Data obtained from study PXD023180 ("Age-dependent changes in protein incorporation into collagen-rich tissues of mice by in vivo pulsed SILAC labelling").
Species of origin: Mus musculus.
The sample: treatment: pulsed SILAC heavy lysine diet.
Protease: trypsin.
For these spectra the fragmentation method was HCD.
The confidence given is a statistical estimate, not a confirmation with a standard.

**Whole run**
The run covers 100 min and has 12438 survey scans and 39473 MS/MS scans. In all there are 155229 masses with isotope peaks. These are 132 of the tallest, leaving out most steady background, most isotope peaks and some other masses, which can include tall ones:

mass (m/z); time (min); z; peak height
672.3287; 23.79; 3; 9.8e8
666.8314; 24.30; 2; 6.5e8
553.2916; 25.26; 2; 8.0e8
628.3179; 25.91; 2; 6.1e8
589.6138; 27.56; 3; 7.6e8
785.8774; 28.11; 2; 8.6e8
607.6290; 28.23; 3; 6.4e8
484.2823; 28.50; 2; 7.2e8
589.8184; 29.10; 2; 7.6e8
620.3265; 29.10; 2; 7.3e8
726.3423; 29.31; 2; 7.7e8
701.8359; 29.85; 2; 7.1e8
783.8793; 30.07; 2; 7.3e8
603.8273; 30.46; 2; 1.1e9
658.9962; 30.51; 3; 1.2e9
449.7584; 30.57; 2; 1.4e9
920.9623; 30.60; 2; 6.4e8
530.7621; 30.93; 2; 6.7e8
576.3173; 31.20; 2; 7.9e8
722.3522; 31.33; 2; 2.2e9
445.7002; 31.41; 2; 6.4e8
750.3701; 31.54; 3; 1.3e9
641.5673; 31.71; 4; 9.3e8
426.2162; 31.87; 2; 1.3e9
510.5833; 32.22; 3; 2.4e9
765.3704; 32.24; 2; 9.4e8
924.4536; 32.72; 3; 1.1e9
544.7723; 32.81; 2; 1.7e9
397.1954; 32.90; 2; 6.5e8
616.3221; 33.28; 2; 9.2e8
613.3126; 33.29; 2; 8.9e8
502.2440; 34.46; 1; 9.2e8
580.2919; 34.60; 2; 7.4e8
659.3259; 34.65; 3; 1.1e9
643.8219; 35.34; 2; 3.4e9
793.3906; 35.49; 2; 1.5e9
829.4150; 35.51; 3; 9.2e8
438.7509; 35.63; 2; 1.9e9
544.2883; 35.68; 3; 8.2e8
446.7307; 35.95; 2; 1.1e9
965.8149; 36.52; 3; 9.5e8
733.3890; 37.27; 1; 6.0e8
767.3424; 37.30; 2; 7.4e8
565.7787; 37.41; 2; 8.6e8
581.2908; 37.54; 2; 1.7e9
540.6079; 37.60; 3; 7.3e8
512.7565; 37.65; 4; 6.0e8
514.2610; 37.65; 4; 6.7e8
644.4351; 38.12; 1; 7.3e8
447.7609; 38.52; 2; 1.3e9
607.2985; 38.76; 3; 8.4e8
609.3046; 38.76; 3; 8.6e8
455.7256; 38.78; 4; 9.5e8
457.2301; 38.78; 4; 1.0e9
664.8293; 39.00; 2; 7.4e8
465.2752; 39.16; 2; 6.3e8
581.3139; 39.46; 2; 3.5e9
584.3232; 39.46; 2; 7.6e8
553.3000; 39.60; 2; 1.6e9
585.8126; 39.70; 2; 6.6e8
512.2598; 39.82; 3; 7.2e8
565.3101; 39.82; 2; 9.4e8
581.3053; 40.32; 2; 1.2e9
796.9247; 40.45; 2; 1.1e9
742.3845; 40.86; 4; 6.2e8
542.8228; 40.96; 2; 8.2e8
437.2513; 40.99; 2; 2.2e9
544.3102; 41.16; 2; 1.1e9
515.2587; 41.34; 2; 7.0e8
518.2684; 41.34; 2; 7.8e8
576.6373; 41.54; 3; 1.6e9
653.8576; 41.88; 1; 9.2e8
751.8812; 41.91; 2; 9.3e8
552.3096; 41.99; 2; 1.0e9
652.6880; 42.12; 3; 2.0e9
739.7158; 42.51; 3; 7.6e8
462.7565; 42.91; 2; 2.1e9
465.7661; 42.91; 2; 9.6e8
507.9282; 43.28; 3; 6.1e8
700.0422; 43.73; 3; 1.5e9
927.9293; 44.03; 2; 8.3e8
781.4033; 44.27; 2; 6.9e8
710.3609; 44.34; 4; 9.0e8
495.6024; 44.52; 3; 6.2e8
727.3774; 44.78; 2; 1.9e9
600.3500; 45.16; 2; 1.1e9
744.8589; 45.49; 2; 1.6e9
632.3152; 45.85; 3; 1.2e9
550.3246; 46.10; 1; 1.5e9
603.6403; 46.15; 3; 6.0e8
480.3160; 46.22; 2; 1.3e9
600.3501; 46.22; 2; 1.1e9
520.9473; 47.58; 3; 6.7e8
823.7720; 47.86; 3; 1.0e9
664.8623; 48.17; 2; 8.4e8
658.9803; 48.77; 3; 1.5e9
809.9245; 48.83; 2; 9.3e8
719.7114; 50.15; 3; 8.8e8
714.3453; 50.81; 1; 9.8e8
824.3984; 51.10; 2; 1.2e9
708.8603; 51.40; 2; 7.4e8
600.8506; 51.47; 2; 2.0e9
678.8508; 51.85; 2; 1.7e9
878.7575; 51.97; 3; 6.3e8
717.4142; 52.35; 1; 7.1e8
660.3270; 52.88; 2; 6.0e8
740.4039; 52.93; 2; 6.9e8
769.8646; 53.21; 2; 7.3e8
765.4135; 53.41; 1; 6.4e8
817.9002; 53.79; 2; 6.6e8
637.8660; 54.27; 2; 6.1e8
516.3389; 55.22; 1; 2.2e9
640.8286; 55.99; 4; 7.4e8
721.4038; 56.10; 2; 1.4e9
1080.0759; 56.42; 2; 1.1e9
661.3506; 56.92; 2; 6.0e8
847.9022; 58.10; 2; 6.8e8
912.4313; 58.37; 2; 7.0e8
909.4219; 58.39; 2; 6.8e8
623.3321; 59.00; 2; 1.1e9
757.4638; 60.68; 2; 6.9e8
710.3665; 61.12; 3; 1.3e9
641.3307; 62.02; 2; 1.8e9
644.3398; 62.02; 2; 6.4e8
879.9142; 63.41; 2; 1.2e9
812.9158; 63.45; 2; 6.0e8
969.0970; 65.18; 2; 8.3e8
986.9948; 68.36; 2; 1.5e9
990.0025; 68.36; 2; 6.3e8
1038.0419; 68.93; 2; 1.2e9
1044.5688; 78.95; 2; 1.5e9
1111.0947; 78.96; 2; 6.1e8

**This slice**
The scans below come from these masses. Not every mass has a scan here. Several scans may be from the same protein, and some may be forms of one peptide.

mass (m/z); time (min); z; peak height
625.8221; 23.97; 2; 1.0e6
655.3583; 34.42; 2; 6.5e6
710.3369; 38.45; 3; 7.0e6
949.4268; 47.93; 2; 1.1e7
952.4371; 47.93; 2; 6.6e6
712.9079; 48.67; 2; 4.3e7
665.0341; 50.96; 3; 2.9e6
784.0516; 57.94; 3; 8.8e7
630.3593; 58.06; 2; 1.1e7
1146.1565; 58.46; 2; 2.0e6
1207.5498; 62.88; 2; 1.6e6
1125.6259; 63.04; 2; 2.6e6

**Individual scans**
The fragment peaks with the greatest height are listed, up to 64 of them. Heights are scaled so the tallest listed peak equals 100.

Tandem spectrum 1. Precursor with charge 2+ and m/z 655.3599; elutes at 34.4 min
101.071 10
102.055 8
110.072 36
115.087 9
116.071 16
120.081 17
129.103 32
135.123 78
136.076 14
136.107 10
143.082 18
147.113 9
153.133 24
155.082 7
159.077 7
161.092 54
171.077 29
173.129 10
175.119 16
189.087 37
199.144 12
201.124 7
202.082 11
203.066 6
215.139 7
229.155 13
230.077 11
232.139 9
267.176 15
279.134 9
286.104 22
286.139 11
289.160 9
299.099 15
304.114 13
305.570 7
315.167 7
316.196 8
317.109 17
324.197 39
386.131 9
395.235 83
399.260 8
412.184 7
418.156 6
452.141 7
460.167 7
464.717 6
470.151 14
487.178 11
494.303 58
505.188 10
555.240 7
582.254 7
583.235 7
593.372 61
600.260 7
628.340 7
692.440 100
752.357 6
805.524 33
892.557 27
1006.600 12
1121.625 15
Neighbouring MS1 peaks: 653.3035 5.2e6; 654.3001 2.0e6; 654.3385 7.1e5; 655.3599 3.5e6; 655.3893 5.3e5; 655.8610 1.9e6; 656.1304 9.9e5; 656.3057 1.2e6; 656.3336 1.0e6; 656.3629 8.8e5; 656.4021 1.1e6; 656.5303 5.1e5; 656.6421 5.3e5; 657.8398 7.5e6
Annotation: y1 +K(+6) = 153.133, y2 +N = 267.176, y3 +G = 324.197, y4 +A = 395.235, y5 +V = 494.303, y6 +V = 593.372, y7 +V = 692.440, y8 +I = 805.524, y9 +S = 892.557, y10 +N = 1006.600, y11 +D = 1121.625, b2 +TS = 189.087, b3 +D = 304.114, b4 +N = 418.156, b5 +S = 505.188, y1-H2O = 135.123, y1-NH3 = 136.107, b2-H2O = 171.077, b3-H2O = 286.104, b5-H2O = 487.178, b6-H2O = 600.260, a2 = 161.092, SI-CO internal = 173.129, VV internal = 199.144, SI internal = 201.124, NS internal = 202.082, SD internal = 203.066, DN internal = 230.077, SDN-H2O internal = 299.099, NSI internal = 315.167, SDN internal = 317.109, SIVV internal = 399.260
Leading candidate: TSDNSIVVVAGNK(+6)
How sure: very strong
Protein: Myosin-binding protein C, fast-type (Mybpc2, Q5XKE0)

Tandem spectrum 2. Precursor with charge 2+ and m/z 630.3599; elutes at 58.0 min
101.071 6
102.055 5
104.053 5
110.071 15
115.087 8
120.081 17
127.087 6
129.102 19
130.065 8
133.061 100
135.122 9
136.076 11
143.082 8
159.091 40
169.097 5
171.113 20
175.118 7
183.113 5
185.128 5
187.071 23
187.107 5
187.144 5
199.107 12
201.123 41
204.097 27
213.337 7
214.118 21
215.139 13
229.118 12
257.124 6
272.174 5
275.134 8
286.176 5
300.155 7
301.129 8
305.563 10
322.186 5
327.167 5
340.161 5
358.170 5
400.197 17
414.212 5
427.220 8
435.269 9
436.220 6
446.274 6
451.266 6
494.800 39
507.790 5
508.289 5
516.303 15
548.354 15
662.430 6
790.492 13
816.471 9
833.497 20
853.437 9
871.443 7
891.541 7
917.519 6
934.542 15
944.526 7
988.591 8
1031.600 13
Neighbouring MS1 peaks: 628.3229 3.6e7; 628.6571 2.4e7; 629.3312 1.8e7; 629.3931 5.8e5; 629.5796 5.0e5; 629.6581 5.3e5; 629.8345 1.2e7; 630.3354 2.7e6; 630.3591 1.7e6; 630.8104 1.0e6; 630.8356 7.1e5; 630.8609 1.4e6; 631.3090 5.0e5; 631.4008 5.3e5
Annotation: y1 +R = 175.118, y2 +F = 322.186, y3 +L = 435.269, y4 +I = 548.354, y7 +GAR(cit) = 833.497, y8 +T = 934.542, y9 +P = 1031.600, y9++ = 516.303, b2 +DL = 229.118, b4 +PT = 427.220, y7-NH3 = 816.471, y8-NH3 = 917.519, y9-NH3++ = 507.790, a2 = 201.123, PTGA internal = 327.167, imm. F = 120.081, y9-NH3++ 13C = 508.289
Leading candidate: DLPTGAR(cit)ILFR
How sure: strong
Protein: Myosin-binding protein C, fast-type (Mybpc2, Q5XKE0) (or a close relative)

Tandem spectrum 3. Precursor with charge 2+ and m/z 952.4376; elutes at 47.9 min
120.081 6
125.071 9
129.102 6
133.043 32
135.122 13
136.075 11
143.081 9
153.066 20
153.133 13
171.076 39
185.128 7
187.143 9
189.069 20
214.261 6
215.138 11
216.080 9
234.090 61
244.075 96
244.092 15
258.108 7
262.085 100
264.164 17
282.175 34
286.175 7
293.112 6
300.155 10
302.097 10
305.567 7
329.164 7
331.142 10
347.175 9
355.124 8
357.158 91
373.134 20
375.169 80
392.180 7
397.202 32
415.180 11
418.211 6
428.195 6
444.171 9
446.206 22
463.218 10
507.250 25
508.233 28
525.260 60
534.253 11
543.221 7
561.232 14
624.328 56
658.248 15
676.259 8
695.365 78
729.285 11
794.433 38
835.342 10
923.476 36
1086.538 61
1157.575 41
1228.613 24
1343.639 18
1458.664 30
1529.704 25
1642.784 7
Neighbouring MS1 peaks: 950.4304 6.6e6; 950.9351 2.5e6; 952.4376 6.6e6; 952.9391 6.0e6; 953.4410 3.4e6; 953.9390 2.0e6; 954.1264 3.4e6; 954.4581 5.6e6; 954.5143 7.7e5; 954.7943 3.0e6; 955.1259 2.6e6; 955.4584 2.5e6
Annotation: y1 +K(+6) = 153.133, y2 +E = 282.175, y3 +D = 397.202, y4 +Q = 525.260, y5 +V = 624.328, y6 +A = 695.365, y7 +V = 794.433, y8 +E = 923.476, y9 +Y = 1086.538, y10 +A = 1157.575, y11 +A = 1228.613, y12 +D = 1343.639, y13 +D = 1458.664, y14 +A = 1529.704, y15 +L = 1642.784, b2 +C(cam)T = 262.085, b3 +L = 375.169, b4 +A = 446.206, b5 +D = 561.232, b6 +D = 676.259, y1-H2O = 135.122, y2-H2O = 264.164, y4-H2O = 507.250, y4-NH3 = 508.233, b2-H2O = 244.075, b3-H2O = 357.158, b4-H2O = 428.195, b5-H2O = 543.221, b6-H2O = 658.248, b7-H2O = 729.285, a1 = 133.043, a2 = 234.090, a3 = 347.175, a4 = 418.211, AA internal = 143.081, LA internal = 185.128, TL-CO internal = 187.143, TL internal = 215.138, QD internal = 244.092, DAA internal = 258.108, TLA internal = 286.175, YE internal = 293.112, LAD internal = 300.155, ADD internal = 302.097, QDE-H2O internal = 355.124, QDE internal = 373.134, YEV internal = 392.180, LADD internal = 415.180, AYEV internal = 463.218, imm. Y = 136.075
Leading candidate: C(cam)TLADDAAYEVAVQDEK(+6)
How sure: very strong
Protein: Myosin-binding protein C, fast-type (Mybpc2, Q5XKE0)

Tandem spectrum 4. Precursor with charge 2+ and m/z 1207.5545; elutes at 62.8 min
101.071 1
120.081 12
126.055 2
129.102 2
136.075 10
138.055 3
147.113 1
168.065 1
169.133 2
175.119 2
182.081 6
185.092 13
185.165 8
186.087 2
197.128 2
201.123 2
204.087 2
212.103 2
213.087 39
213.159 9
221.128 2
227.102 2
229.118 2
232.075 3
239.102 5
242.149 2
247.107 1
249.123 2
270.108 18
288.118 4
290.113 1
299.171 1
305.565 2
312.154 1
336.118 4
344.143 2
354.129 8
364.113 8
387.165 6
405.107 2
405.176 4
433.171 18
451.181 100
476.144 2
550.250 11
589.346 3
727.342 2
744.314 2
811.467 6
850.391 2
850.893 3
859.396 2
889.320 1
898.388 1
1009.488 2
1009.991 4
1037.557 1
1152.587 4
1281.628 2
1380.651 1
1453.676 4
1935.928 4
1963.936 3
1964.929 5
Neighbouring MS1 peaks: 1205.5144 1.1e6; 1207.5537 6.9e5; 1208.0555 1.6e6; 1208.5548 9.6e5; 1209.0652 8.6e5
Annotation: y1 +Y = 182.081, y2 +G = 239.102, y3 +D = 354.129, y4 +P = 451.181, y5 +V = 550.250, b2 +LV = 213.159, b7 = 811.467, b9 +PE = 1037.557, b10 +D = 1152.587, b11 +E = 1281.628, b13 +GD = 1453.676, b13++ = 727.342, b15++ +YT = 859.396, b17 +FV = 1963.936, y3-H2O = 336.118, y4-H2O = 433.171, b15-H2O++ = 850.391, a2 = 185.165, a17 = 1935.928, VP-CO internal = 169.133, PD-CO internal = 185.092, VP internal = 197.128, ID-CO internal = 201.123, PD internal = 213.087, TF-CO internal = 221.128, PE internal = 227.102, ID internal = 229.118, TF internal = 249.123, PDG internal = 270.108, VPD internal = 312.154, IDD internal = 344.143, imm. F = 120.081, imm. Y = 136.075, b15-H2O++ 13C = 850.893, b17 13C = 1964.929
Leading candidate: LVIDDVRPEDEGDYTFVPDGY
How sure: very strong
Protein: Myosin-binding protein C, fast-type (Mybpc2, Q5XKE0)

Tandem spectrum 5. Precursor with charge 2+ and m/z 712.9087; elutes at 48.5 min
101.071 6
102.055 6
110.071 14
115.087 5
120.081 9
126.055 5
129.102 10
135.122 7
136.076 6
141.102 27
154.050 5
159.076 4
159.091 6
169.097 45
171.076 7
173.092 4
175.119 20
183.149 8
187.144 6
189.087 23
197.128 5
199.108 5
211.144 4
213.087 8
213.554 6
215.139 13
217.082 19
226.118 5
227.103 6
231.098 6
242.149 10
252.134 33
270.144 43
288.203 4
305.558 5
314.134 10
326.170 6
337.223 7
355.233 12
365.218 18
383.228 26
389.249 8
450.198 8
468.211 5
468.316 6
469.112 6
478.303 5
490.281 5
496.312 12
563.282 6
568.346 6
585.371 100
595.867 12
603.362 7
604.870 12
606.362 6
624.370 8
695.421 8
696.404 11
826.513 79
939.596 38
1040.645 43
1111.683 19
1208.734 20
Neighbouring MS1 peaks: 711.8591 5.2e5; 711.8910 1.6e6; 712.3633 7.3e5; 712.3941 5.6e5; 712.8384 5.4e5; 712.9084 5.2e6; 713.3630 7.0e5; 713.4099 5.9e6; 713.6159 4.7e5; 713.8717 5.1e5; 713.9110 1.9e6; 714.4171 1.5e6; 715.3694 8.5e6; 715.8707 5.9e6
Annotation: y1 +R = 175.119, y2 +I = 288.203, y3 +T = 389.249, y5 +PV = 585.371, y7 +LQ = 826.513, y8 +L = 939.596, y9 +T = 1040.645, y10 +A = 1111.683, y11 +P = 1208.734, y11++ = 604.870, b2 +SE = 217.082, b3 +P = 314.134, y5-NH3 = 568.346, y6-H2O = 695.421, y6-NH3 = 696.404, y11-H2O++ = 595.867, b5-H2O = 468.211, a2 = 189.087, PA-CO internal = 141.102, PA internal = 169.097, AT internal = 173.092, TL-CO internal = 187.144, PV internal = 197.128, EP-CO internal = 199.108, TL internal = 215.139, QP internal = 226.118, EP internal = 227.103, LQ internal = 242.149, PAT-H2O internal = 252.134, PAT internal = 270.144, LLQ internal = 355.233, PATL internal = 383.228, PATLL internal = 496.312, PATLLQ internal = 624.370, imm. Q = 101.071, imm. E = 102.055
Leading candidate: SEPATLLQPVTIR
How sure: very strong
Protein: Myosin-binding protein C, fast-type (Mybpc2, Q5XKE0)

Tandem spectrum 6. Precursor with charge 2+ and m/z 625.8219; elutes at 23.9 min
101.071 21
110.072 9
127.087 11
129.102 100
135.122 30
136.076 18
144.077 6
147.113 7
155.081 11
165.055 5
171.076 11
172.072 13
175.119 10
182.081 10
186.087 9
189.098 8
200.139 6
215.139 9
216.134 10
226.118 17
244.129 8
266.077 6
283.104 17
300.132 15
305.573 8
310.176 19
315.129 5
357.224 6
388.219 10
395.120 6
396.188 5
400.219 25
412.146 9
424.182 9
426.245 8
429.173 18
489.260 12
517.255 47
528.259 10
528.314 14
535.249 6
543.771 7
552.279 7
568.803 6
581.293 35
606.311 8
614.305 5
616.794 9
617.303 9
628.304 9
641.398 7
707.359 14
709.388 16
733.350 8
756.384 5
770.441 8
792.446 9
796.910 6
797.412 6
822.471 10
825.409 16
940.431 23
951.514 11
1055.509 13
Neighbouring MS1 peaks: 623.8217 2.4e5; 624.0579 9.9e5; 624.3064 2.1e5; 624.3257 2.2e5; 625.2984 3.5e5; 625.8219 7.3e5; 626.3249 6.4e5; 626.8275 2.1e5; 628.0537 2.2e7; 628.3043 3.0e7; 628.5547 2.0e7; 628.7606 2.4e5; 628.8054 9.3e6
Annotation: y1 +Y = 182.081, y2 +K = 310.176, y5 +PSS = 581.293, y6 +K = 709.388, y7 +I = 822.471, y8 +E = 951.514, y10++ +GQ = 568.803, b2 +NG = 172.072, b3 +Q = 300.132, b4 +E = 429.173, b3-NH3 = 283.104, b4-NH3 = 412.146, a2 = 144.077, prec-NH3++ = 617.303, GQE internal = 315.129, KPSS internal = 400.219, imm. Q = 101.071, imm. Y = 136.076
Leading candidate: NGQEIKPSSKY
How sure: very strong
Protein: Myosin-binding protein C, fast-type (Mybpc2, Q5XKE0)

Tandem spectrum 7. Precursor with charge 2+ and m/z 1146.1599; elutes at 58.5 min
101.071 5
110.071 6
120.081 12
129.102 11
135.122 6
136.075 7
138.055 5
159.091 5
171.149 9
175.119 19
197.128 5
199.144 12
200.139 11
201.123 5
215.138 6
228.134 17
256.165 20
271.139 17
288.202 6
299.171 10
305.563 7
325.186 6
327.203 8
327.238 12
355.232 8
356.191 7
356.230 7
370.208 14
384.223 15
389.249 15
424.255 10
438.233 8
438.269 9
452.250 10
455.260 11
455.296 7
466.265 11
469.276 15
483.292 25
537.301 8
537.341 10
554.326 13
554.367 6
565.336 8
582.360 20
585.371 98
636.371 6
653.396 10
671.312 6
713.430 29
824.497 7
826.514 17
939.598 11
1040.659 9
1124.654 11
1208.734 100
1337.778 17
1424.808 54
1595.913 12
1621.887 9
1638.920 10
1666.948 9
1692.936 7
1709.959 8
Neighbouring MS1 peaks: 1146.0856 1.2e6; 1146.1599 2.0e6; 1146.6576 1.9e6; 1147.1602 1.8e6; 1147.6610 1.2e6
Annotation: y1 +R = 175.119, y2 +I = 288.202, y3 +T = 389.249, y5 +PV = 585.371, y6 +Q = 713.430, y7 +L = 826.514, y8 +L = 939.598, y11 +PAT = 1208.734, y12 +E = 1337.778, y13 +S = 1424.808, b2 +VV = 199.144, b3 +G = 256.165, b4 +V = 355.232, b5 +N = 469.276, b6 +I = 582.360, b7 +A = 653.396, b5-NH3 = 452.250, b6-NH3 = 565.336, b7-NH3 = 636.371, a2 = 171.149, a4 = 327.238, a6 = 554.367, PV internal = 197.128, NI-CO internal = 200.139, VT internal = 201.123, TL internal = 215.138, NI internal = 228.134, GVN internal = 271.139, NIA internal = 299.171, QPV internal = 325.186, VNI internal = 327.203, NIAG internal = 356.191, VGVN internal = 370.208, GVNI internal = 384.223, LQPV internal = 438.269, imm. Q = 101.071
Leading candidate: VVGVNIAGRSEPATLLQPVTIR selected as M+1
How sure: strong
Protein: Myosin-binding protein C, fast-type (Mybpc2, Q5XKE0)

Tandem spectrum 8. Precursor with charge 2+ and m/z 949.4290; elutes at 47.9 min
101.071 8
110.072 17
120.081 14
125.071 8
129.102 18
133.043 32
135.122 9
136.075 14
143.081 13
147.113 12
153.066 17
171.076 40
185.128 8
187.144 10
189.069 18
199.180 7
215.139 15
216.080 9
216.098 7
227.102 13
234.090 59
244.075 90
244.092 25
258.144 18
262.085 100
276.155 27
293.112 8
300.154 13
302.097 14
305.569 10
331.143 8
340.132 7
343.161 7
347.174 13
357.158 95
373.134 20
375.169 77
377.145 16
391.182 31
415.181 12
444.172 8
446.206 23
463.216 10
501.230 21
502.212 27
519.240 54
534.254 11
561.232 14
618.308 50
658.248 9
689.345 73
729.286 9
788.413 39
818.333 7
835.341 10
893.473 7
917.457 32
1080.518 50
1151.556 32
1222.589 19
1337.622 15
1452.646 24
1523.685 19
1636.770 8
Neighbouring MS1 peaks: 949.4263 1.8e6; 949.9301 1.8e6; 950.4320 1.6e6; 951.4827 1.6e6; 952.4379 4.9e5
Compared with scan 3, the neutral mass is about 6.02 Da lighter. The peaks in common include scan 3's b2, b3, b4 and b5. Shifted by that mass: scan 3's y1 to 147.113, y2 to 276.155, y3 to 391.182, y4 to 519.240, y5 to 618.308.
Annotation: y1 +K = 147.113, y2 +E = 276.155, y3 +D = 391.182, y4 +Q = 519.240, y5 +V = 618.308, y6 +A = 689.345, y7 +V = 788.413, y8 +E = 917.457, y9 +Y = 1080.518, y10 +A = 1151.556, y11 +A = 1222.589, y12 +D = 1337.622, y13 +D = 1452.646, y14 +A = 1523.685, y15 +L = 1636.770, b2 +C(cam)T = 262.085, b3 +L = 375.169, b4 +A = 446.206, b5 +D = 561.232, b8 +DAA = 818.333, y1-H2O = 129.102, y2-H2O = 258.144, y4-H2O = 501.230, y4-NH3 = 502.212, b2-H2O = 244.075, b3-H2O = 357.158, b6-H2O = 658.248, b7-H2O = 729.286, a1 = 133.043, a2 = 234.090, a3 = 347.174, AA internal = 143.081, LA internal = 185.128, TL-CO internal = 187.144, TL internal = 215.139, QD-CO internal = 216.098, QD internal = 244.092, YE internal = 293.112, LAD internal = 300.154, ADD internal = 302.097, VQD internal = 343.161, QDE internal = 373.134, LADD internal = 415.181, AYEV internal = 463.216, imm. Q = 101.071, imm. Y = 136.075
Leading candidate: C(cam)TLADDAAYEVAVQDEK
How sure: very strong
Protein: Myosin-binding protein C, fast-type (Mybpc2, Q5XKE0)

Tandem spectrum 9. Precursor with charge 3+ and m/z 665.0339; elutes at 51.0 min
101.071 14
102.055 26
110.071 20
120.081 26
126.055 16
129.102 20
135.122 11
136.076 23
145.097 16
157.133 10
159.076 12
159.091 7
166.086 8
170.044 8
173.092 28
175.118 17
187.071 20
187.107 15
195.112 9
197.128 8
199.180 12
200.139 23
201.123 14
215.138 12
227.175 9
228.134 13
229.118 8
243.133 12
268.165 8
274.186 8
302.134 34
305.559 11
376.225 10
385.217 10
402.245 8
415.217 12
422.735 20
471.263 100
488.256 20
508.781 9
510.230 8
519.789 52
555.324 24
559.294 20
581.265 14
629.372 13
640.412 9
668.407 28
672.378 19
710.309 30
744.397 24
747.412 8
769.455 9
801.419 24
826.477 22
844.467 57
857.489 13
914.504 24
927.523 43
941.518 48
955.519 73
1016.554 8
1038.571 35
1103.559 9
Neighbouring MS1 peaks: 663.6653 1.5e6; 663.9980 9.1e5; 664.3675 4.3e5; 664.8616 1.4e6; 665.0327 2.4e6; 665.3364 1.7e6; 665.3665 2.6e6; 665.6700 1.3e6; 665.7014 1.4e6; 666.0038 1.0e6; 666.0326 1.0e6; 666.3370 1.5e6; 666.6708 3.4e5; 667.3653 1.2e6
Annotation: y1 +R = 175.118, y6 = 747.412, y7 +P = 844.467, y7++ = 422.735, y8 +P = 941.518, y8++ = 471.263, y9 +P = 1038.571, y9++ = 519.789, b3 +RLD = 385.217, b5 +VA = 555.324, b6 +I = 668.407, b7 +T = 769.455, b8 +G = 826.477, b9 +E = 955.519, b7-H2O++ = 376.225, a6 = 640.412, a9 = 927.523, TA-CO internal = 145.097, TG internal = 159.076, TA internal = 173.092, GE internal = 187.071, PP internal = 195.112, IT-H2O internal = 197.128, LD-CO internal = 201.123, IT internal = 215.138, LD internal = 229.118, imm. E = 102.055, imm. W = 159.091
Leading candidate: RLDVAITGEPPPTATWLR
How sure: very strong
Protein: Myosin-binding protein C, fast-type (Mybpc2, Q5XKE0)

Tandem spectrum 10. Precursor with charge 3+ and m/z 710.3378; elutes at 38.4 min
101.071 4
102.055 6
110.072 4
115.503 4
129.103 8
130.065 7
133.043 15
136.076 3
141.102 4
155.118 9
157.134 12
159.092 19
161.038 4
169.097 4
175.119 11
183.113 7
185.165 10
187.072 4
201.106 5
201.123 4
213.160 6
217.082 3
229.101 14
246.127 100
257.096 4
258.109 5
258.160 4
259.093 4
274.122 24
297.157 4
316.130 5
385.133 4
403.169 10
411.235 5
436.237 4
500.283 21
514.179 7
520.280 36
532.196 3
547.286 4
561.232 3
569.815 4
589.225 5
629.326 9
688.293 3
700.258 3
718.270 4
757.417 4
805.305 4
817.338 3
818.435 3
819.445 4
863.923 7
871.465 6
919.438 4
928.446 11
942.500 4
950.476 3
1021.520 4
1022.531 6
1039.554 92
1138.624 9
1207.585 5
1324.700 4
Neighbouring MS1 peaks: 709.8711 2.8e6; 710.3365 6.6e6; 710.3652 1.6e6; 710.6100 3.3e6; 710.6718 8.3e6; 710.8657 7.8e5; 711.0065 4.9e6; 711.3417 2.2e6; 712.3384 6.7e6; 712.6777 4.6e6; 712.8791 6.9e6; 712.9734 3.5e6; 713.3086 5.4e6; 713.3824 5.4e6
Annotation: y1 +R = 175.119, y4 +PVE = 500.283, y5 +E = 629.326, y6 +K = 757.417, y7 +N = 871.465, y7++ = 436.237, y8 +A = 942.500, y9 +P = 1039.554, y9++ = 520.280, y10 +V = 1138.624, y10++ = 569.815, y11 +W = 1324.700, y15++ = 863.923, y16++ +E = 928.446, b2 +C(cam)L = 274.122, b3 +E = 403.169, b7 = 805.305, y9-NH3 = 1022.531, y16-H2O++ = 919.438, a1 = 133.043, a2 = 246.127, PA-CO internal = 141.102, PA internal = 169.097, EG internal = 187.072, SE internal = 217.082, EE internal = 259.093, EW internal = 316.130, PANK internal = 411.235, imm. E = 102.055, imm. W = 159.092
Leading candidate: C(cam)LEGSEEWVPANKEPVER
How sure: very strong
Protein: Myosin-binding protein C, fast-type (Mybpc2, Q5XKE0)

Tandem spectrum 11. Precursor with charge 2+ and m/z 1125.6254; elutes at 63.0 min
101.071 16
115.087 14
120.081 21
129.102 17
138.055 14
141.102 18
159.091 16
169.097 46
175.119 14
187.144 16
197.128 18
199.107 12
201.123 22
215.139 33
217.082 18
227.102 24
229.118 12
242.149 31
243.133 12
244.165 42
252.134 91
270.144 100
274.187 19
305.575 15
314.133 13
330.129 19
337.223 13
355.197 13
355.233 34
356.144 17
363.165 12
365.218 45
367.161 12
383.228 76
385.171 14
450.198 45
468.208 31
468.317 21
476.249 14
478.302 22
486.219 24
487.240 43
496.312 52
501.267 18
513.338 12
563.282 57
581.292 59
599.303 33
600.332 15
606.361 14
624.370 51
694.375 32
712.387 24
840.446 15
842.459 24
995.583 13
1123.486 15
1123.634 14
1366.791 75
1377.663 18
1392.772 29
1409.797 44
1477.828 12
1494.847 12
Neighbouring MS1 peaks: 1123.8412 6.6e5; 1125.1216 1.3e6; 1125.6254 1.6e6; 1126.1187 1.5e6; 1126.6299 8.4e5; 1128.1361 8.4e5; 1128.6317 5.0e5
Annotation: y2 +PK = 244.165, y12 = 1409.797, b2 +SE = 217.082, b3 +P = 314.133, b4 +A = 385.171, b5 +T = 486.219, b6 +L = 599.303, b7 +L = 712.387, b8 +Q = 840.446, y1-H2O = 129.102, y3-H2O = 355.197, y12-NH3 = 1392.772, b4-H2O = 367.161, b5-H2O = 468.208, b6-H2O = 581.292, b7-H2O = 694.375, PAT-H2O internal = 252.134, PAT internal = 270.144, LLQ internal = 355.233, EQ(deam)P internal = 356.144, PATL internal = 383.228, PATLL internal = 496.312, PATLLQ internal = 624.370, imm. Q = 101.071
Leading candidate: SEPATLLQPVTIREIVEQ(deam)PK selected as M+1
How sure: weak
Also possible: SEPATLLQPVTIREIVEQPK selected as M+2, very weak
Protein: Myosin-binding protein C, fast-type (Mybpc2, Q5XKE0)

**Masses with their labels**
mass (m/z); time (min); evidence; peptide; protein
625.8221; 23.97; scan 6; NGQEIKPSSKY; Mybpc2
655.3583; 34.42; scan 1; TSDNSIVVVAGNK(+6); Mybpc2
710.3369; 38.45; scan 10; C(cam)LEGSEEWVPANKEPVER; Mybpc2
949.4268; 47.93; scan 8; C(cam)TLADDAAYEVAVQDEK; Mybpc2
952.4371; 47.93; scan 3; C(cam)TLADDAAYEVAVQDEK(+6); Mybpc2
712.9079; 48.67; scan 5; SEPATLLQPVTIR; Mybpc2
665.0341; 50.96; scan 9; RLDVAITGEPPPTATWLR; Mybpc2
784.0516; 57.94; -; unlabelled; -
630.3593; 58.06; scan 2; DLPTGAR(cit)ILFR; Mybpc2 (or a close relative)
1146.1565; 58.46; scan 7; VVGVNIAGRSEPATLLQPVTIR selected as M+1; Mybpc2
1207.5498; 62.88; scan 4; LVIDDVRPEDEGDYTFVPDGY; Mybpc2
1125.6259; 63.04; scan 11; SEPATLLQPVTIREIVEQ(deam)PK selected as M+1 (uncertain); Mybpc2

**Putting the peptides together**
- Scans 1, 2, 3, 4, 5, 6, 7, 8, 9, 10 and 11: 10 peptides of Myosin-binding protein C, fast-type (Mybpc2, Q5XKE0). These scans cover residues 287-297, 313-329, 490-510, 544-556, 558-575, 771-788 and 795-834 of its 1136 residues. 1 of the peptides could also come from a close relative.